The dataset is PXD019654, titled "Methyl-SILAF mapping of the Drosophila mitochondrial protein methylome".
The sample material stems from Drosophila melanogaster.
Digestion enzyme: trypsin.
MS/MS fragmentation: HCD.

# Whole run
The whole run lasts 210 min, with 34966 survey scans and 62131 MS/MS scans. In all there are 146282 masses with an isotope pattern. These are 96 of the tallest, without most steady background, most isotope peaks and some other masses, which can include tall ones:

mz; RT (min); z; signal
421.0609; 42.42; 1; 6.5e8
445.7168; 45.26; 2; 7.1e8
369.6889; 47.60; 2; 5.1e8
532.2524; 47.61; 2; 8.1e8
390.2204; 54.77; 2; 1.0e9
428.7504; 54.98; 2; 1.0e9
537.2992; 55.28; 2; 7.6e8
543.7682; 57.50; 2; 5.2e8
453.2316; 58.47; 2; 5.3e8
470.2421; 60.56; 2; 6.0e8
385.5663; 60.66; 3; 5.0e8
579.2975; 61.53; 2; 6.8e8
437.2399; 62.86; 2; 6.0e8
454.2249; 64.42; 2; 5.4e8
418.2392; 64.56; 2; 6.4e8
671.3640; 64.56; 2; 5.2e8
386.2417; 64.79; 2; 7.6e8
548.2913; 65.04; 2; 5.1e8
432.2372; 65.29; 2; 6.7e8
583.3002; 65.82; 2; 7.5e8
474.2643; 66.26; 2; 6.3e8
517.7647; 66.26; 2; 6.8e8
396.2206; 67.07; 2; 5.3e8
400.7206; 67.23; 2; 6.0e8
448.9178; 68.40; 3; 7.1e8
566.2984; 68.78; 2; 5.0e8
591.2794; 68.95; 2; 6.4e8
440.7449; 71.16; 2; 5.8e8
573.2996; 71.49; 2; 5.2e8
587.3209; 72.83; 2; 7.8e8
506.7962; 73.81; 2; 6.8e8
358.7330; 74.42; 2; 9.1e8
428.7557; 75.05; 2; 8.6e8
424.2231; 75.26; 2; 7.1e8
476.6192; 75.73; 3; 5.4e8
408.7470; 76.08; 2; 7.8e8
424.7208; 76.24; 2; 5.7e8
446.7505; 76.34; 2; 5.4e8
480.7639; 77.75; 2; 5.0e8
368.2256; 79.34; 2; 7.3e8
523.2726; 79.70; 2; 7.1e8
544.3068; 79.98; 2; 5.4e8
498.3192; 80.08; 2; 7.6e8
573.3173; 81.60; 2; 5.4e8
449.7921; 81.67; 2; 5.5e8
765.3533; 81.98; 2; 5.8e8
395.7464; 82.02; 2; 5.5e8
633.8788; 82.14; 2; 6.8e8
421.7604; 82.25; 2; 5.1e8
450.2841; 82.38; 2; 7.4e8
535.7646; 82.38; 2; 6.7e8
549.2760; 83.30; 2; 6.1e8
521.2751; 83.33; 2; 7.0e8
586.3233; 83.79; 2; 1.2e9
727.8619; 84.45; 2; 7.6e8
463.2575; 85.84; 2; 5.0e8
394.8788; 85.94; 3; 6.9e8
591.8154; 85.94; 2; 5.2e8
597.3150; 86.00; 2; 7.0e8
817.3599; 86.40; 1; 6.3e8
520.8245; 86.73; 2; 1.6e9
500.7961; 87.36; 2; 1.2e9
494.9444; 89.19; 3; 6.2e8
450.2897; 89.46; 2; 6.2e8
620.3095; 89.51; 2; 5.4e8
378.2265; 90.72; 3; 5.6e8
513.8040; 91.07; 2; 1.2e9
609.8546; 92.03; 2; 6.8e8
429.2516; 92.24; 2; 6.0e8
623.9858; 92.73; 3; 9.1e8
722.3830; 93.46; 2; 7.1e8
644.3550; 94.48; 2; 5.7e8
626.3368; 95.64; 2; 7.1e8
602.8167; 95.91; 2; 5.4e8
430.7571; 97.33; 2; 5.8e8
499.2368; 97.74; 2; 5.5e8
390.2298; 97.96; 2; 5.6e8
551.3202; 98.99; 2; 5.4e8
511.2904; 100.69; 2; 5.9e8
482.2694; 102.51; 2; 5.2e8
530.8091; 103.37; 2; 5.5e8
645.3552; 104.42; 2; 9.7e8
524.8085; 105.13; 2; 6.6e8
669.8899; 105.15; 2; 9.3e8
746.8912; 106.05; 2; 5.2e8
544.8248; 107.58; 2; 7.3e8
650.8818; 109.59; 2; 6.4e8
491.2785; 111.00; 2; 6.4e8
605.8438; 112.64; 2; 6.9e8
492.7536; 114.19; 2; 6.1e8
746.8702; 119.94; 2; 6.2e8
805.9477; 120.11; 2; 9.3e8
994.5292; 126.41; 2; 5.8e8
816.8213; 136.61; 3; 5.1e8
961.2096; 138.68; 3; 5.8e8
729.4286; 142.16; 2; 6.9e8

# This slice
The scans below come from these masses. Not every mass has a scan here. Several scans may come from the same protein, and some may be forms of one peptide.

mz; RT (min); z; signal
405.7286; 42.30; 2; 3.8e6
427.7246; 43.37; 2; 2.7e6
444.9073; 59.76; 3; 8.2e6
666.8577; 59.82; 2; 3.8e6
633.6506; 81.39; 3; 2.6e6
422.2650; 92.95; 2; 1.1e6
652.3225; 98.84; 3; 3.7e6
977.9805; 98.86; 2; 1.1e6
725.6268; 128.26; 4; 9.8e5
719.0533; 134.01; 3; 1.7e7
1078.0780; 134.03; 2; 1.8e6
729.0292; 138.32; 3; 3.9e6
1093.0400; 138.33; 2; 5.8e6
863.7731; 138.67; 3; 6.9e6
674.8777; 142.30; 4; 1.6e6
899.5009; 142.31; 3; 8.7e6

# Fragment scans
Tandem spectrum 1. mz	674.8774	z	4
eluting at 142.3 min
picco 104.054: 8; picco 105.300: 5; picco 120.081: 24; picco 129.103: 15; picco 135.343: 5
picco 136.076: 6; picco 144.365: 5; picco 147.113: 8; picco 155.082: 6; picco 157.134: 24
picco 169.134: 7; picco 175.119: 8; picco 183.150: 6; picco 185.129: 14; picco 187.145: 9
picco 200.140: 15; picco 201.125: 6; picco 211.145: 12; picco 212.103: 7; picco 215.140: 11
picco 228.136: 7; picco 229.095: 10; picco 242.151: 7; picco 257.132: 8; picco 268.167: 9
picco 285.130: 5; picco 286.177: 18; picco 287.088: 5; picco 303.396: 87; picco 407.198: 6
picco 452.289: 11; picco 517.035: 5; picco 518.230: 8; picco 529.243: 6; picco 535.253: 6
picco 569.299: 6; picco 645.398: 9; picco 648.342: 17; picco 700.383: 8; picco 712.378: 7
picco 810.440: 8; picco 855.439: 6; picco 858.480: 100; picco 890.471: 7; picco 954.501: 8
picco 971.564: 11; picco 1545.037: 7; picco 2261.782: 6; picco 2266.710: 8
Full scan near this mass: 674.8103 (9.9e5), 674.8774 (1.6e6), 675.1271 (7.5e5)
Candidates, best first:
* ALTIATEAGLTNGVINNALPLLQEMK isolated at M+1 [0.80]
* ALTIATEAGLTN(deam)GVINNALPLLQEMK [0.05]
The 1 Da shift has two readings: isotope or deamidation.
From: Leucine-rich PPR motif-containing protein, mitochondrial (bsf, Q9VJ86)
What each peak is for the leading candidate:
147.113: y1
407.198: y3
535.253: y4
648.342: y5
858.480: y7
971.564: y8
185.129: b2
286.177: b3
129.103: y1-H2O
518.230: y4-NH3
268.167: b3-H2O
452.289: b5-H2O
810.440: b9-H2O
157.134: a2
183.150: LP-CO internal
187.145: LT-CO internal
200.140: IN-CO internal
211.145: LP internal
215.140: LT internal
228.136: IN internal
229.095: NN internal
242.151: LQ internal
104.054: M immonium

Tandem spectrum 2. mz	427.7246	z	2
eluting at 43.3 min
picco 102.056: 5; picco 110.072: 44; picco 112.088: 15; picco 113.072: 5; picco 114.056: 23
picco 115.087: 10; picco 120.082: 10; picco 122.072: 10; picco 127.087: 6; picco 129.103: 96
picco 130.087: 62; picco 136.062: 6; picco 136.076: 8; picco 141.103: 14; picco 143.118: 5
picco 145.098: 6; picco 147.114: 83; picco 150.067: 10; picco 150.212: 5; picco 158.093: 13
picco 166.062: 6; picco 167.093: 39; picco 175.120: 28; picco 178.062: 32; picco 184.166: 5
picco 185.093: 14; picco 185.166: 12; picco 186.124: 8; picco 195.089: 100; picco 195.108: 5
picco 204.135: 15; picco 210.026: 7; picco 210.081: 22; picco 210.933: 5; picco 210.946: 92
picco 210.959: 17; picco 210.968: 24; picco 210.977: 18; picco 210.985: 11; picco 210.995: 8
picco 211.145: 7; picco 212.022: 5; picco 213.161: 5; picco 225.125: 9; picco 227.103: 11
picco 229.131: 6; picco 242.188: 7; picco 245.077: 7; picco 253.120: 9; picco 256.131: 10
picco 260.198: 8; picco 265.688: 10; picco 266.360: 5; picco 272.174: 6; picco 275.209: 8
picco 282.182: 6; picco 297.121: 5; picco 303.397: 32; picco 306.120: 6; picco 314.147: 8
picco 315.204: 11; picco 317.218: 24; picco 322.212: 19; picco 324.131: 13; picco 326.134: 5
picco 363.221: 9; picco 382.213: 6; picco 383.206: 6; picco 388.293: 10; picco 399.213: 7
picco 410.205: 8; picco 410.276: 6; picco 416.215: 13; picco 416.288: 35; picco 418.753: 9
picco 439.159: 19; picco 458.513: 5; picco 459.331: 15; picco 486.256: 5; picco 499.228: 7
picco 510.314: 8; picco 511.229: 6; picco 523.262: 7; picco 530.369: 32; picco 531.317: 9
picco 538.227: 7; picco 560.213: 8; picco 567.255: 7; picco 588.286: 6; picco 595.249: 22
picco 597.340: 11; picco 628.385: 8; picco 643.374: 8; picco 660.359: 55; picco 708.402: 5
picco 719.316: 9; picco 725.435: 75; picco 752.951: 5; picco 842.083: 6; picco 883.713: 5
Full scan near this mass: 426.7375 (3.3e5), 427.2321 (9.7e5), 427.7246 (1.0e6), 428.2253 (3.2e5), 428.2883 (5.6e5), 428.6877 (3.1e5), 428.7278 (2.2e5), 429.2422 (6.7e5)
Candidates, best first:
* GHEDVGLK [0.99]
From: Leucine-rich PPR motif-containing protein, mitochondrial (bsf, Q9VJ86)
What each peak is:
147.114: y1
260.198: y2
317.218: y3
416.288: y4
531.317: y5
660.359: y6
399.213: y7 2+
195.089: b2
324.131: b3
439.159: b4
538.227: b5
595.249: b6
129.103: y1-H2O
130.087: y1-NH3
242.188: y2-H2O
306.120: b3-H2O
167.093: a2
567.255: a6
102.056: E immonium
110.072: H immonium

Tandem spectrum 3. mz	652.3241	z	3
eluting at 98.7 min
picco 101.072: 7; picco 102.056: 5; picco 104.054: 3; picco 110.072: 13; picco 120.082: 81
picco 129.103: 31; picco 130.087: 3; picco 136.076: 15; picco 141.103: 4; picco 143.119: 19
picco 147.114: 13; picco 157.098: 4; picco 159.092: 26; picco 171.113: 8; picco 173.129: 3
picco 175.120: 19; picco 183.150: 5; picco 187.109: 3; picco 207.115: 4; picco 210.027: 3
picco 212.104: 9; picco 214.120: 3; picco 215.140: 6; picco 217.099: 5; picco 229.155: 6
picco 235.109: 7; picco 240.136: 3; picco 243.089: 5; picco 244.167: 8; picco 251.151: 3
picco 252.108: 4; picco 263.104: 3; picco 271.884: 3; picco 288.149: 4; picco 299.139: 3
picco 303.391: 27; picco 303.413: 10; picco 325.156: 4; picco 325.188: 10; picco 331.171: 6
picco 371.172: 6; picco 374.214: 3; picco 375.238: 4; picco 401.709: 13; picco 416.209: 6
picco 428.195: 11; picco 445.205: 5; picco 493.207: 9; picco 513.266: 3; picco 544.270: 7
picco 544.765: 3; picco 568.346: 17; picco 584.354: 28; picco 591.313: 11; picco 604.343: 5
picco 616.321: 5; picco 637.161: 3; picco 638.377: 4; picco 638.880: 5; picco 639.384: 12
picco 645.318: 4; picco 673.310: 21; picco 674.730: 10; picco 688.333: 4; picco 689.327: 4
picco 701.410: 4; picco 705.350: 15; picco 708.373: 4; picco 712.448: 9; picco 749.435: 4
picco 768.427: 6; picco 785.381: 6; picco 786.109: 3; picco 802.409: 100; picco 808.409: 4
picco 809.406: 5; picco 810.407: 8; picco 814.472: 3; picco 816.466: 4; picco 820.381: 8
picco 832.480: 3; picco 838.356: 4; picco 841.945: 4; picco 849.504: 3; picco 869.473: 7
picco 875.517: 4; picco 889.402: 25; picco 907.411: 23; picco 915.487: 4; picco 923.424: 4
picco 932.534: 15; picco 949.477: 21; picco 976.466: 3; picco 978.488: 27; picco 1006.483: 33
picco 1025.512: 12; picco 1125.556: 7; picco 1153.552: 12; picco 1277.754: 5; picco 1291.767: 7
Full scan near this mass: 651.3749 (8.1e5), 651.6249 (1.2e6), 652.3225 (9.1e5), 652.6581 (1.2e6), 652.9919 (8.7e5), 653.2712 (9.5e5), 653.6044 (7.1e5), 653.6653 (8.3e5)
Candidates, best first:
* RMQQEFSVFPNSETVR [0.99]
From: Leucine-rich PPR motif-containing protein, mitochondrial (bsf, Q9VJ86)
What each peak is:
175.120: y1
375.238: y3
591.313: y5
705.350: y6
802.409: y7
401.709: y7 2+
949.477: y8
288.149: b2
416.209: b3
544.270: b4
673.310: b5
820.381: b6
907.411: b7
1006.483: b8
1153.552: b9
688.333: y6-NH3
785.381: y7-NH3
889.402: b7-H2O
445.205: b7-H2O 2+
645.318: a5
978.488: a8
1125.556: a9
187.109: SV internal
207.115: FS-CO internal
212.104: PN internal
217.099: FS-H2O internal
235.109: FS internal
299.139: PNS internal
101.072: Q immonium
102.056: E immonium
104.054: M immonium
120.082: F immonium
Probably mixed in: VAPEEHPVLLTEAPLNPK (3+), giving y1 147.114, b2 171.113, y2 244.167, y5 568.346, y6 639.384, y7 768.427, y8 869.473, y12 1291.767

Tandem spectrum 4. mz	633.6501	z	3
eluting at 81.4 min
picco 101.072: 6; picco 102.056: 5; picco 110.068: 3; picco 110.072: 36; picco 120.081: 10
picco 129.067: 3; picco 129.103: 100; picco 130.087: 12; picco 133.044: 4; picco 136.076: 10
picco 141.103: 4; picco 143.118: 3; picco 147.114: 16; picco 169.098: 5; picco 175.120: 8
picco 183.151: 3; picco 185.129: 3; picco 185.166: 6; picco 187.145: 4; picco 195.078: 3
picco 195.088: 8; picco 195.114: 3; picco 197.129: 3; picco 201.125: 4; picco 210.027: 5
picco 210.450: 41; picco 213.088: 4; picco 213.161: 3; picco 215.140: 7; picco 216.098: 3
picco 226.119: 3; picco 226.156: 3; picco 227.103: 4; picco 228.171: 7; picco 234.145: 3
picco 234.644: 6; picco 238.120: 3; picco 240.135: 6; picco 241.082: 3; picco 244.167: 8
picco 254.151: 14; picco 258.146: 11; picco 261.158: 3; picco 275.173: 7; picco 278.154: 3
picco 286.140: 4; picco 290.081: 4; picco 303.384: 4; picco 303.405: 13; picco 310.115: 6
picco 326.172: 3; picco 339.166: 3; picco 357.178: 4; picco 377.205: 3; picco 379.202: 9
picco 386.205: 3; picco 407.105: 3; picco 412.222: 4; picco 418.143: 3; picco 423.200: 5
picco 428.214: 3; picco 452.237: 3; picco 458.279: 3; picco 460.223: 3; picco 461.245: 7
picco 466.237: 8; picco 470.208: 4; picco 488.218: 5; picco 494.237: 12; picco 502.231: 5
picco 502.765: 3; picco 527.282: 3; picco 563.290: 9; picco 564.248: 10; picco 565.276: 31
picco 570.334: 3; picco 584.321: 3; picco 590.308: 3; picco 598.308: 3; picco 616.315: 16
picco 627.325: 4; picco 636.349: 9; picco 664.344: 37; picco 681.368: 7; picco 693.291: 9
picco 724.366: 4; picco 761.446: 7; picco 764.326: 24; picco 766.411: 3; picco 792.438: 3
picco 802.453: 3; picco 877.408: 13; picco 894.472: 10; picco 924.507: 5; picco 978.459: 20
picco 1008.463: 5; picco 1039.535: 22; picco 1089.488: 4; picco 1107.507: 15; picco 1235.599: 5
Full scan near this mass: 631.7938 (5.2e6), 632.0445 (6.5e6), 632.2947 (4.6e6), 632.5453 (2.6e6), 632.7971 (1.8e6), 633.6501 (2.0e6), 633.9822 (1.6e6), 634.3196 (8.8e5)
Candidates, best first:
* HGDLAAVKETLAEC(cam)EQK [0.99]
From: Leucine-rich PPR motif-containing protein, mitochondrial (bsf, Q9VJ86)
What each peak is:
147.114: y1
275.173: y2
564.248: y4
693.291: y5
764.326: y6
877.408: y7
978.459: y8
1107.507: y9
1235.599: y10
195.088: b2
310.115: b3
423.200: b4
494.237: b5
565.276: b6
664.344: b7
792.438: b8
461.245: b9 2+
129.103: y1-H2O
130.087: y1-NH3
258.146: y2-NH3
386.205: y3-H2O
1089.488: y9-H2O
452.237: b9-H2O 2+
502.765: b10-H2O 2+
636.349: a7
286.140: GDL internal
357.178: GDLA internal
418.143: C(cam)EQ internal
101.072: Q immonium
102.056: E immonium
110.072: H immonium
133.044: C(cam) immonium

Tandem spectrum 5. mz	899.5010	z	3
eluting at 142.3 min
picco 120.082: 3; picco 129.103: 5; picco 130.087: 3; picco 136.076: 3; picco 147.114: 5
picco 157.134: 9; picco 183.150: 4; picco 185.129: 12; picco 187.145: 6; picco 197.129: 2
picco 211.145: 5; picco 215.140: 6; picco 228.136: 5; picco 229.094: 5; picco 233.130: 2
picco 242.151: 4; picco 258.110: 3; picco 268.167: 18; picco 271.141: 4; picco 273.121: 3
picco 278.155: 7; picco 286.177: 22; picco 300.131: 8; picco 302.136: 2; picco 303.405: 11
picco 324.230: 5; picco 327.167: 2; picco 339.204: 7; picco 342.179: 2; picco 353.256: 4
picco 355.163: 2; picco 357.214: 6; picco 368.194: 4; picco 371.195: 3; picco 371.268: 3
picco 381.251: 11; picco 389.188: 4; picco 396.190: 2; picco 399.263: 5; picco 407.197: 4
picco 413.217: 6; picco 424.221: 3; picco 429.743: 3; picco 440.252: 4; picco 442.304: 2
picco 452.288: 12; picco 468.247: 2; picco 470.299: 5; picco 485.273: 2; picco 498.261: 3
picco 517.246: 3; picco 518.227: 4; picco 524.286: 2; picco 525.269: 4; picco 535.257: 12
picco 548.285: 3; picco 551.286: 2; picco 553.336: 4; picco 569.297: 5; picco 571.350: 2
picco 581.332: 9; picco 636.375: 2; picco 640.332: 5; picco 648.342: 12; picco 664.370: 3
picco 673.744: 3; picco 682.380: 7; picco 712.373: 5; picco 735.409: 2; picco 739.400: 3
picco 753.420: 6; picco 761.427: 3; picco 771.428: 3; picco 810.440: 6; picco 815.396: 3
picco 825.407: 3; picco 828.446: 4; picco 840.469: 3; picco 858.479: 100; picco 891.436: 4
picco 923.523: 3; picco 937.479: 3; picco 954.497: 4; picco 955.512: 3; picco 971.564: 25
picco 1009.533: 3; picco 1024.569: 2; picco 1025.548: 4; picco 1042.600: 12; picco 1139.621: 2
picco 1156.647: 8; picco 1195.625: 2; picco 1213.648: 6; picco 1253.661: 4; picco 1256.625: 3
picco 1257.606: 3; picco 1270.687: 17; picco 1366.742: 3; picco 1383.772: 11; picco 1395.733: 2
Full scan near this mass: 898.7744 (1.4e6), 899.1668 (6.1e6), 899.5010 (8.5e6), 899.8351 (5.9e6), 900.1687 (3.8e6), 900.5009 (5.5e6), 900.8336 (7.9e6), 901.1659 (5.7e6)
Candidates, best first:
* ALTIATEAGLTNGVINNALPLLQEMK isolated at M+1 [0.95]
From: Leucine-rich PPR motif-containing protein, mitochondrial (bsf, Q9VJ86)
What each peak is:
147.114: y1
278.155: y2
407.197: y3
535.257: y4
648.342: y5
761.427: y6
858.479: y7
429.743: y7 2+
971.564: y8
1042.600: y9
1156.647: y10
1270.687: y11
1383.772: y12
185.129: b2
286.177: b3
399.263: b4
470.299: b5
571.350: b6
771.428: b8
828.446: b9
1213.648: b13
129.103: y1-H2O
130.087: y1-NH3
389.188: y3-H2O
517.246: y4-H2O
518.227: y4-NH3
840.469: y7-H2O
1139.621: y10-NH3
1253.661: y11-NH3
1366.742: y12-NH3
268.167: b3-H2O
381.251: b4-H2O
452.288: b5-H2O
553.336: b6-H2O
682.380: b7-H2O
753.420: b8-H2O
810.440: b9-H2O
923.523: b10-H2O
1024.569: b11-H2O
157.134: a2
371.268: a4
442.304: a5
183.150: LP-CO internal
187.145: LT-CO internal
197.129: LT-H2O internal
211.145: LP internal
215.140: LT internal
228.136: IN internal
229.094: NN internal
242.151: LQ internal
258.110: QE internal
271.141: NGV internal
273.121: TNG internal
300.131: NNA internal
302.136: ATE internal
324.230: LPL internal
342.179: INN internal
371.195: LQE internal
413.217: INNA internal
581.332: PLLQE internal
712.373: PLLQEM internal

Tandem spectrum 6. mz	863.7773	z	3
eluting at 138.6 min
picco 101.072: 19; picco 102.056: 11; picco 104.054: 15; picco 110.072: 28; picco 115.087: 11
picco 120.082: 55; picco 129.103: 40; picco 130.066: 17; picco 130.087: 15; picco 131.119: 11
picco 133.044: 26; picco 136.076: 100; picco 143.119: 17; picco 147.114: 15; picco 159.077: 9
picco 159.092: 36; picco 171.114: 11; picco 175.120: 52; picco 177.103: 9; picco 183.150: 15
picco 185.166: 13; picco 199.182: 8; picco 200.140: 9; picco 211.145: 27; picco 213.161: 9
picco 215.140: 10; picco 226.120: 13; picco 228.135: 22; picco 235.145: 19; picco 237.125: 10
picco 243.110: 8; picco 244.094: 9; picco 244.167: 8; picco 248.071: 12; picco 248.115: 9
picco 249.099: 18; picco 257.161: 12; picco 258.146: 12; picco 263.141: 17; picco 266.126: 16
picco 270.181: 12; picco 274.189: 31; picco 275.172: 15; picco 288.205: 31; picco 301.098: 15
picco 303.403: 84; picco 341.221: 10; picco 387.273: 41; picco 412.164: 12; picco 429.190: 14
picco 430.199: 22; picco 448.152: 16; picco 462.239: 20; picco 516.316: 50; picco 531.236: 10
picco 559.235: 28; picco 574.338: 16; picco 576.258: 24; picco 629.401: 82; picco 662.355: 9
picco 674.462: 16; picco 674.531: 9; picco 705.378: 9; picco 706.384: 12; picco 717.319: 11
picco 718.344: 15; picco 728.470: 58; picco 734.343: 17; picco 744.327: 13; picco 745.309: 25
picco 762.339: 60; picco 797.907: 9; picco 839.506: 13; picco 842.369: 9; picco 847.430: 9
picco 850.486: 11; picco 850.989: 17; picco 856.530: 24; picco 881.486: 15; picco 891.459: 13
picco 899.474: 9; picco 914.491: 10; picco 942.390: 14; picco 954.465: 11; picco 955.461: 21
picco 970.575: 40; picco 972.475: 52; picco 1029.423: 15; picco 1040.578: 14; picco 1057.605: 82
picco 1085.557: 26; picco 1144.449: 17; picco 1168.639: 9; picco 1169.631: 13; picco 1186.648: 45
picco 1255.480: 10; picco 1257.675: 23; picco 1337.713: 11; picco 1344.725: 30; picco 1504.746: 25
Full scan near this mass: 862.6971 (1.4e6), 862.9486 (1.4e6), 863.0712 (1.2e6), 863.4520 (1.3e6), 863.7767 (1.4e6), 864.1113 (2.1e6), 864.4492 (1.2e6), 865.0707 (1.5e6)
Candidates, best first:
* QHYFWPLIC(cam)SAESNQVLEIVR [0.99]
From: Leucine-rich PPR motif-containing protein, mitochondrial (bsf, Q9VJ86)
What each peak is:
175.120: y1
274.189: y2
387.273: y3
516.316: y4
629.401: y5
728.470: y6
856.530: y7
970.575: y8
1057.605: y9
1186.648: y10
1257.675: y11
1344.725: y12
1504.746: y13
914.491: y16 2+
266.126: b2
429.190: b3
576.258: b4
762.339: b5
430.199: b6 2+
972.475: b7
1085.557: b8
257.161: y2-NH3
839.506: y7-NH3
1040.578: y9-NH3
1168.639: y10-H2O
1169.631: y10-NH3
248.115: b2-H2O
249.099: b2-NH3
412.164: b3-NH3
559.235: b4-NH3
744.327: b5-H2O
745.309: b5-NH3
842.369: b6-NH3
954.465: b7-H2O
101.072: a1
734.343: a5
159.077: SA internal
183.150: PL-CO internal
185.166: VL-CO internal
200.140: QV-CO internal
211.145: PL internal
213.161: VL internal
228.135: QV internal
243.110: NQ internal
248.071: C(cam)S internal
341.221: QVL internal
448.152: C(cam)SAE internal
102.056: E immonium
110.072: H immonium
120.082: F immonium
133.044: C(cam) immonium
136.076: Y immonium
159.092: W immonium

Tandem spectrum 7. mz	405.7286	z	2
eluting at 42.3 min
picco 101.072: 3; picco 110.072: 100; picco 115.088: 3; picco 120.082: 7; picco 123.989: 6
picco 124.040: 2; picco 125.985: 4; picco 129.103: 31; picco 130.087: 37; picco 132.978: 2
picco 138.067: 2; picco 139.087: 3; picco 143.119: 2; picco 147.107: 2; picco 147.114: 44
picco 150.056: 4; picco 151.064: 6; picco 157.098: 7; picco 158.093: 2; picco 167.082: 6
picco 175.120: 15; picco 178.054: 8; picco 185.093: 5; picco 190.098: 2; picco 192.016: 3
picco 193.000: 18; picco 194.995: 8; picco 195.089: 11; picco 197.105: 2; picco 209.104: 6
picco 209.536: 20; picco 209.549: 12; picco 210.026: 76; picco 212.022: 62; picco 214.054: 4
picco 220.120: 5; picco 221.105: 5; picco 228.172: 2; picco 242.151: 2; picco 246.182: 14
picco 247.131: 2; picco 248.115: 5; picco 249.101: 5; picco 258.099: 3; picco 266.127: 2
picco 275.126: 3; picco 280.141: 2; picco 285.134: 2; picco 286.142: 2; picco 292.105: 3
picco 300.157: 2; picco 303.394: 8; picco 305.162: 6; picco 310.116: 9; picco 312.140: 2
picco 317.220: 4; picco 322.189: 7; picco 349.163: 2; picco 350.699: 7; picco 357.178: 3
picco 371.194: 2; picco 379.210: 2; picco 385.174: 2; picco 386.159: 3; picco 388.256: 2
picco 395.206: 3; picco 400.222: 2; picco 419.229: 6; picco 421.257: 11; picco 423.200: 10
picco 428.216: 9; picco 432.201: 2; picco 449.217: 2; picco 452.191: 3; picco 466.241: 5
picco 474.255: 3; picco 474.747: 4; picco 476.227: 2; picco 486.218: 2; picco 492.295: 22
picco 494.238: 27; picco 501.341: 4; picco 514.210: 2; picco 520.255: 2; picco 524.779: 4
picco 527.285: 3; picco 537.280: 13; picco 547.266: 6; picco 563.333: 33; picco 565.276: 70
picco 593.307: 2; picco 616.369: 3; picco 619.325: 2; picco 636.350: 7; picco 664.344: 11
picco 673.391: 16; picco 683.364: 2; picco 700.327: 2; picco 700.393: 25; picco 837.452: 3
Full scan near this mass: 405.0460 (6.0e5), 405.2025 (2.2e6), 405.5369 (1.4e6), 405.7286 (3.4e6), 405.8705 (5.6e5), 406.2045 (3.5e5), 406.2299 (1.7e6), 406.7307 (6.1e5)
Against scan 4, the neutral mass is about 1088.49 Da lighter. Recurring here: scan 4's b2, b3, b4, b5, b6, b7 and y1.
Candidates, best first:
* HGDLAAVK [0.99]
From: Leucine-rich PPR motif-containing protein, mitochondrial (bsf, Q9VJ86)
What each peak is:
147.114: y1
246.182: y2
317.220: y3
388.256: y4
501.341: y5
616.369: y6
673.391: y7
195.089: b2
310.116: b3
423.200: b4
494.238: b5
565.276: b6
664.344: b7
129.103: y1-H2O
130.087: y1-NH3
228.172: y2-H2O
292.105: b3-H2O
476.227: b5-H2O
547.266: b6-H2O
395.206: a4
466.241: a5
537.280: a6
636.350: a7
242.151: AAV internal
286.142: GDL internal
300.157: DLA internal
357.178: GDLA internal
371.194: DLAA internal
110.072: H immonium
Probably mixed in: TM(ox)QHHAAVFR (3+), giving y1 175.120, y2 322.189, y3 421.257, y4 492.295, b4 514.210, y5 563.333, y6 700.393, y7 837.452

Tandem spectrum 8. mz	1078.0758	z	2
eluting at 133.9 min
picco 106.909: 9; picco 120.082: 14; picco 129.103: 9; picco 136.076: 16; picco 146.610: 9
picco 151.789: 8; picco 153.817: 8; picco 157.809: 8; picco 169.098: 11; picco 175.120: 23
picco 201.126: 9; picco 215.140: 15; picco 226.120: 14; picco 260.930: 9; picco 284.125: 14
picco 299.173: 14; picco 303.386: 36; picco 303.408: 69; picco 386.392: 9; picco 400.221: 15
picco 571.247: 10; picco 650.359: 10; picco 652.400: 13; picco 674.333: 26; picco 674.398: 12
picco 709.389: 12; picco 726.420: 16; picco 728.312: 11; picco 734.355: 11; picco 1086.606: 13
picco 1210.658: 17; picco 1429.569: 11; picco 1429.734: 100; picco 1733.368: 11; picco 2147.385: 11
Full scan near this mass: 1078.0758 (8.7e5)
Candidates, best first:
* TLNALNVPMDISHYNALLR [0.90]
From: Leucine-rich PPR motif-containing protein, mitochondrial (bsf, Q9VJ86)
What each peak is:
175.120: y1
1086.606: y9
1429.734: y12
215.140: b2
400.221: b4
726.420: b7
709.389: b7-NH3
299.173: LNA internal
136.076: Y immonium

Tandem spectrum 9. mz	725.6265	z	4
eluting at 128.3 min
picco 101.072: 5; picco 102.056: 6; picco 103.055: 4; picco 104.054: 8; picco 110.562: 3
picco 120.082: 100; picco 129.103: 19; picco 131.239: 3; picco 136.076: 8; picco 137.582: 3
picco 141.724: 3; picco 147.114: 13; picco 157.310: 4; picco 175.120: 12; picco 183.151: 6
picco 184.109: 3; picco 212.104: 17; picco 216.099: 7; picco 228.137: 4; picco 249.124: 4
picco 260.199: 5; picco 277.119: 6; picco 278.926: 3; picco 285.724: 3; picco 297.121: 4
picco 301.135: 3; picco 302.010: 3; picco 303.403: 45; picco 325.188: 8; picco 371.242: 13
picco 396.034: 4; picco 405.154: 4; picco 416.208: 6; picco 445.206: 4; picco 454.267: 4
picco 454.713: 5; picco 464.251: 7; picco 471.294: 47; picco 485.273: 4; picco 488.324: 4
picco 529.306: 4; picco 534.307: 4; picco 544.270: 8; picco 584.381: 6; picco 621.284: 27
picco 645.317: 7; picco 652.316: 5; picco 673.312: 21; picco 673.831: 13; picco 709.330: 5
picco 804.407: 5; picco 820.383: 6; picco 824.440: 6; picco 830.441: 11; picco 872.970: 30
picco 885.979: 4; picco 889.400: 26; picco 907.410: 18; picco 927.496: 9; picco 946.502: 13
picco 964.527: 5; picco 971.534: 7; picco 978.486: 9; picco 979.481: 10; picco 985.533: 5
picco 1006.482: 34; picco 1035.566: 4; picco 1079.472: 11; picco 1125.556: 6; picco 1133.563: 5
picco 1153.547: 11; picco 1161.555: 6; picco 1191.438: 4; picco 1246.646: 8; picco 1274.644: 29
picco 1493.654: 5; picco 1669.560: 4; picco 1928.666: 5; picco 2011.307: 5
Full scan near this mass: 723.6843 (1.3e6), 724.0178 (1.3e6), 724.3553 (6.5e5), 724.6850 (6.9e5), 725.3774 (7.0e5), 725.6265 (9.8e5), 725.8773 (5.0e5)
Candidates, best first:
* RMQQEFSVFPNSETVRDYVIPNLK isolated at M+2 [0.99]
From: Leucine-rich PPR motif-containing protein, mitochondrial (bsf, Q9VJ86)
What each peak is:
147.114: y1
260.199: y2
471.294: y4
584.381: y5
824.440: y14 2+
872.970: y15 2+
946.502: y16 2+
416.208: b3
544.270: b4
673.312: b5
820.383: b6
907.410: b7
1006.482: b8
1153.547: b9
129.103: y1-H2O
454.267: y4-NH3
889.400: b7-H2O
445.206: b7-H2O 2+
673.831: b11-H2O 2+
645.317: a5
978.486: a8
1125.556: a9
184.109: PN-CO internal
212.104: PN internal
228.137: NL internal
249.124: EF-CO internal
277.119: EF internal
325.188: IPN internal
101.072: Q immonium
102.056: E immonium
104.054: M immonium
120.082: F immonium
136.076: Y immonium
979.481: a8 isotope

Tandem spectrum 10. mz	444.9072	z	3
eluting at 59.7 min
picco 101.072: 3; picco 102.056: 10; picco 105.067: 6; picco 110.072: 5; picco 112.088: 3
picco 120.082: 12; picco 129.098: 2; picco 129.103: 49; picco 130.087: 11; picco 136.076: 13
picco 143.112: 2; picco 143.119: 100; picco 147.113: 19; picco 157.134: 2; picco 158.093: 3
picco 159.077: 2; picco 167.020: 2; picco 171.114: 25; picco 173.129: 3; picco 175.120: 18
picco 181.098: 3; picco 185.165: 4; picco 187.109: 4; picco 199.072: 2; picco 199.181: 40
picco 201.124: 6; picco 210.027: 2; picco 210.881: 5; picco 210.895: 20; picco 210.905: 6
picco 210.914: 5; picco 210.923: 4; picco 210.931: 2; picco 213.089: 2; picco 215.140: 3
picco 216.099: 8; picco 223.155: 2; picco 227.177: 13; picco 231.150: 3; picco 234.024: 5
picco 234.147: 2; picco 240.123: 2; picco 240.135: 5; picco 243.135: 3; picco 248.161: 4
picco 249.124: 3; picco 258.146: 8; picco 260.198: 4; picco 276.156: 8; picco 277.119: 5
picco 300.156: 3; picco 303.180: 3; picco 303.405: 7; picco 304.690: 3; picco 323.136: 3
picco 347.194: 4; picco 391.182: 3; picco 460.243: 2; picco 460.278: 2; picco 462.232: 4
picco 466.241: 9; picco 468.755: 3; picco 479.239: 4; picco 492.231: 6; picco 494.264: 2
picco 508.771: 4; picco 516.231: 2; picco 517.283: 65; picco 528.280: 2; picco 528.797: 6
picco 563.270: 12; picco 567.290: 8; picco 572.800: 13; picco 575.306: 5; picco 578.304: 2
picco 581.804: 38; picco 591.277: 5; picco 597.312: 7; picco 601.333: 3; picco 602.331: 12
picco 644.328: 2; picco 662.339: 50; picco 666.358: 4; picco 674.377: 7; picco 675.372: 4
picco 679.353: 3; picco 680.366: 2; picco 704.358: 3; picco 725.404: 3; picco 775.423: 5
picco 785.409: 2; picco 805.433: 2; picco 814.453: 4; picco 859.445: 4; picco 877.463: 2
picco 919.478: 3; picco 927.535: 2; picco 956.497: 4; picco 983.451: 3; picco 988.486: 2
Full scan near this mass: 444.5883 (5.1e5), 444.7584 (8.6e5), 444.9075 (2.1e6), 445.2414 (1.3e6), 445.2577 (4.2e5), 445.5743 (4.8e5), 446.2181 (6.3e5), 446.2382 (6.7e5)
Candidates, best first:
* GIEPNRVTYQR [0.99]
From: Leucine-rich PPR motif-containing protein, mitochondrial (bsf, Q9VJ86)
What each peak is:
175.120: y1
303.180: y2
466.241: y3
567.290: y4
666.358: y5
468.755: y7 2+
517.283: y8 2+
581.804: y9 2+
171.114: b2
300.156: b3
158.093: y1-NH3
805.433: y6-NH3
919.478: y7-NH3
460.243: y7-NH3 2+
508.771: y8-NH3 2+
572.800: y9-H2O 2+
143.119: a2
101.072: Q immonium
102.056: E immonium
112.088: R-NH3 immonium
136.076: Y immonium
Probably mixed in: LIVATDEK (2+), giving y1 147.113, b2 227.177, y2 276.156, y3 391.182, y4 492.231, y5 563.270, y6 662.339, y7 775.423

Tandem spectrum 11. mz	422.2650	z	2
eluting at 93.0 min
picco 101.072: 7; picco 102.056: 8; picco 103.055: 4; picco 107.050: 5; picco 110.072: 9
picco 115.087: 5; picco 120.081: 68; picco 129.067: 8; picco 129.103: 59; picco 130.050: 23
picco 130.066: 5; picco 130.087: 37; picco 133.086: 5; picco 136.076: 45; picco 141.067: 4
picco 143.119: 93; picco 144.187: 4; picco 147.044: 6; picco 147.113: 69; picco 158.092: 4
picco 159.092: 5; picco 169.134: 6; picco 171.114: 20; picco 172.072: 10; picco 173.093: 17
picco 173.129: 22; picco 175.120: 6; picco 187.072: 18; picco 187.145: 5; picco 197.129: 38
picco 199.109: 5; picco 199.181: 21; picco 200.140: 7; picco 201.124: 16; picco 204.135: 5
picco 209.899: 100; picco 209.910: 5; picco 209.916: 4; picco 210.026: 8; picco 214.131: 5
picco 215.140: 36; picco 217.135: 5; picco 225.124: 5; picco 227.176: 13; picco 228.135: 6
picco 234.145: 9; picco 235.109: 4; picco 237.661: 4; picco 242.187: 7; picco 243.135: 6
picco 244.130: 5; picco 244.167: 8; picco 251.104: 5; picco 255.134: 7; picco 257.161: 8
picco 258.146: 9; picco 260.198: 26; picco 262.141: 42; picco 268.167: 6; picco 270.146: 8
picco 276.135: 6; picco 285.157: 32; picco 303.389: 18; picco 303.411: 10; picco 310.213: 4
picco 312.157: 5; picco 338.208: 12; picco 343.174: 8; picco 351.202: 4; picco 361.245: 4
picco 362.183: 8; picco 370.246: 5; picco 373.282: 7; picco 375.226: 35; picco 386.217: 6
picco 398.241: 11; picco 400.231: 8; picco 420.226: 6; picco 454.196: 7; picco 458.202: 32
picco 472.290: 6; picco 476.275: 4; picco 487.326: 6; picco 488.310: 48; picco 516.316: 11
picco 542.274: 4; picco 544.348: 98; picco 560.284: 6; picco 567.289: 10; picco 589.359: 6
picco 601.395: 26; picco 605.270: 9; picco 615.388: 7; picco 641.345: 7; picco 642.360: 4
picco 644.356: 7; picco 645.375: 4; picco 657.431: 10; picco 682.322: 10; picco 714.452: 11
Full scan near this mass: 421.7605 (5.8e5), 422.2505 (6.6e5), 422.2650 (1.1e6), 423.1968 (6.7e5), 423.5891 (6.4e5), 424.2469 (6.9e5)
Candidates, best first:
* EIILLDK [0.85]
From: Leucine-rich PPR motif-containing protein, mitochondrial (bsf, Q9VJ86)
What each peak is:
147.113: y1
262.141: y2
375.226: y3
488.310: y4
601.395: y5
243.135: b2
129.103: y1-H2O
130.087: y1-NH3
244.130: y2-H2O
225.124: b2-H2O
338.208: b3-H2O
102.056: a1
215.140: a2

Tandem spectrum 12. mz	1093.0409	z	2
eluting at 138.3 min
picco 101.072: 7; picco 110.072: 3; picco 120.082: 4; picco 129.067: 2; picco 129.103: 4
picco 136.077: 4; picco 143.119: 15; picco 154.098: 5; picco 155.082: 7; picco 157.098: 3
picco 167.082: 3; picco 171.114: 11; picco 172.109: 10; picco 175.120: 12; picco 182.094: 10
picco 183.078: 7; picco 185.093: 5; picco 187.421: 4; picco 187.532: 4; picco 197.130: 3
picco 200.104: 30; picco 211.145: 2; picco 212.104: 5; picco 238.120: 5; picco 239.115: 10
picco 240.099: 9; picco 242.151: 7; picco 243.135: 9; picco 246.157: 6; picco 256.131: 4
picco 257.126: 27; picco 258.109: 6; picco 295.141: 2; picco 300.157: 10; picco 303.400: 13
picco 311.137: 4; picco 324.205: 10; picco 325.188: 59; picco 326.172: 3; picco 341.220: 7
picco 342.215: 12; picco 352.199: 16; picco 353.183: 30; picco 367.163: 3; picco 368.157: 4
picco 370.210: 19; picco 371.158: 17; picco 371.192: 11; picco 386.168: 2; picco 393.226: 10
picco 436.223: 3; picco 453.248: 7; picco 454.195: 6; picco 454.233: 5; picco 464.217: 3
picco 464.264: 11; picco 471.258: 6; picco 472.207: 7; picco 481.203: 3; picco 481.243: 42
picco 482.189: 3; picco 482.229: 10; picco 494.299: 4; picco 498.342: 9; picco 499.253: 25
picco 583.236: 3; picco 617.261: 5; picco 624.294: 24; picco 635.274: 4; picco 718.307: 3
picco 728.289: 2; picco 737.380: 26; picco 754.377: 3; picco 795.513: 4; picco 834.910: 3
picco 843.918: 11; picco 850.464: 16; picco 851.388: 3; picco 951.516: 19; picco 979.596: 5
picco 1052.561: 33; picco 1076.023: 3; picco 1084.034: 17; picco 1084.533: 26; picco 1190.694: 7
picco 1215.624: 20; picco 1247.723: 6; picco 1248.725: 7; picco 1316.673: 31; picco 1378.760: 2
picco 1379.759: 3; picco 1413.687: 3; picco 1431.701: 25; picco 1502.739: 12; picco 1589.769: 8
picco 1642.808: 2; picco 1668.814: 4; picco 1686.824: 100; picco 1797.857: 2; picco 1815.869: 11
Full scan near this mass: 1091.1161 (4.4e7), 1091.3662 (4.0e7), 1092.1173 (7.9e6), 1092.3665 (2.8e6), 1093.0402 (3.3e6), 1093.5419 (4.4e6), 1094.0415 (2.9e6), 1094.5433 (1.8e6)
Candidates, best first:
* QAGLEPSADTYTTLLC(cam)AFAR [0.99]
From: Leucine-rich PPR motif-containing protein, mitochondrial (bsf, Q9VJ86)
What each peak is:
175.120: y1
246.157: y2
393.226: y3
464.264: y4
624.294: y5
737.380: y6
850.464: y7
951.516: y8
1052.561: y9
1215.624: y10
1316.673: y11
1431.701: y12
1502.739: y13
1589.769: y14
1686.824: y15
843.918: y15 2+
1815.869: y16
200.104: b2
257.126: b3
370.210: b4
499.253: b5
754.377: b8
1413.687: y12-H2O
1668.814: y15-H2O
834.910: y15-H2O 2+
1797.857: y16-H2O
182.094: b2-H2O
183.078: b2-NH3
239.115: b3-H2O
240.099: b3-NH3
352.199: b4-H2O
353.183: b4-NH3
481.243: b5-H2O
482.229: b5-NH3
851.388: b9-H2O
101.072: a1
172.109: a2
342.215: a4
471.258: a5
1084.034: parent-H2O 2+
1084.533: parent-NH3 2+
129.067: AG internal
143.119: GL-CO internal
157.098: PS-CO internal
167.082: PS-H2O internal
171.114: GL internal
185.093: PS internal
238.120: PSA-H2O internal
242.151: AGL internal
243.135: LE internal
256.131: PSA internal
300.157: GLE internal
371.158: PSAD internal
371.192: AGLE internal
472.207: PSADT internal
635.274: PSADTY internal
120.082: F immonium
136.077: Y immonium

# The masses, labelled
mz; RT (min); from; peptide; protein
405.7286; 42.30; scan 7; HGDLAAVK; bsf
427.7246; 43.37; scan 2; GHEDVGLK; bsf
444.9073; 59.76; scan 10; GIEPNRVTYQR; bsf
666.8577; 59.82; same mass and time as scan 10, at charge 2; GIEPNRVTYQR; bsf
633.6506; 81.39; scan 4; HGDLAAVKETLAEC(cam)EQK; bsf
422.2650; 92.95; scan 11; EIILLDK; bsf
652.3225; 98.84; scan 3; RMQQEFSVFPNSETVR; bsf
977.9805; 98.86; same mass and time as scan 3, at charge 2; RMQQEFSVFPNSETVR; bsf
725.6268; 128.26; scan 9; RMQQEFSVFPNSETVRDYVIPNLK isolated at M+2; bsf
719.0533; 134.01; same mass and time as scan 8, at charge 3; TLNALNVPMDISHYNALLR; bsf
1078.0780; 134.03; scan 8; TLNALNVPMDISHYNALLR; bsf
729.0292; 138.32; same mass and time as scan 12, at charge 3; QAGLEPSADTYTTLLC(cam)AFAR; bsf
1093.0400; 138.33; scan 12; QAGLEPSADTYTTLLC(cam)AFAR; bsf
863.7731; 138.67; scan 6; QHYFWPLIC(cam)SAESNQVLEIVR; bsf
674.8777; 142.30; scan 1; ALTIATEAGLTNGVINNALPLLQEMK isolated at M+1 (uncertain); bsf
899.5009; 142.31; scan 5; ALTIATEAGLTNGVINNALPLLQEMK isolated at M+1; bsf

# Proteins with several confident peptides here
- Scans 1, 2, 3, 4, 5, 6, 7, 8, 9, 10, 11 and 12: 11 peptides of Leucine-rich PPR motif-containing protein, mitochondrial (bsf, Q9VJ86). These scans cover residues 130-148, 170-180, 238-281, 327-334, 386-411 and 419-463 of its 1412 residues.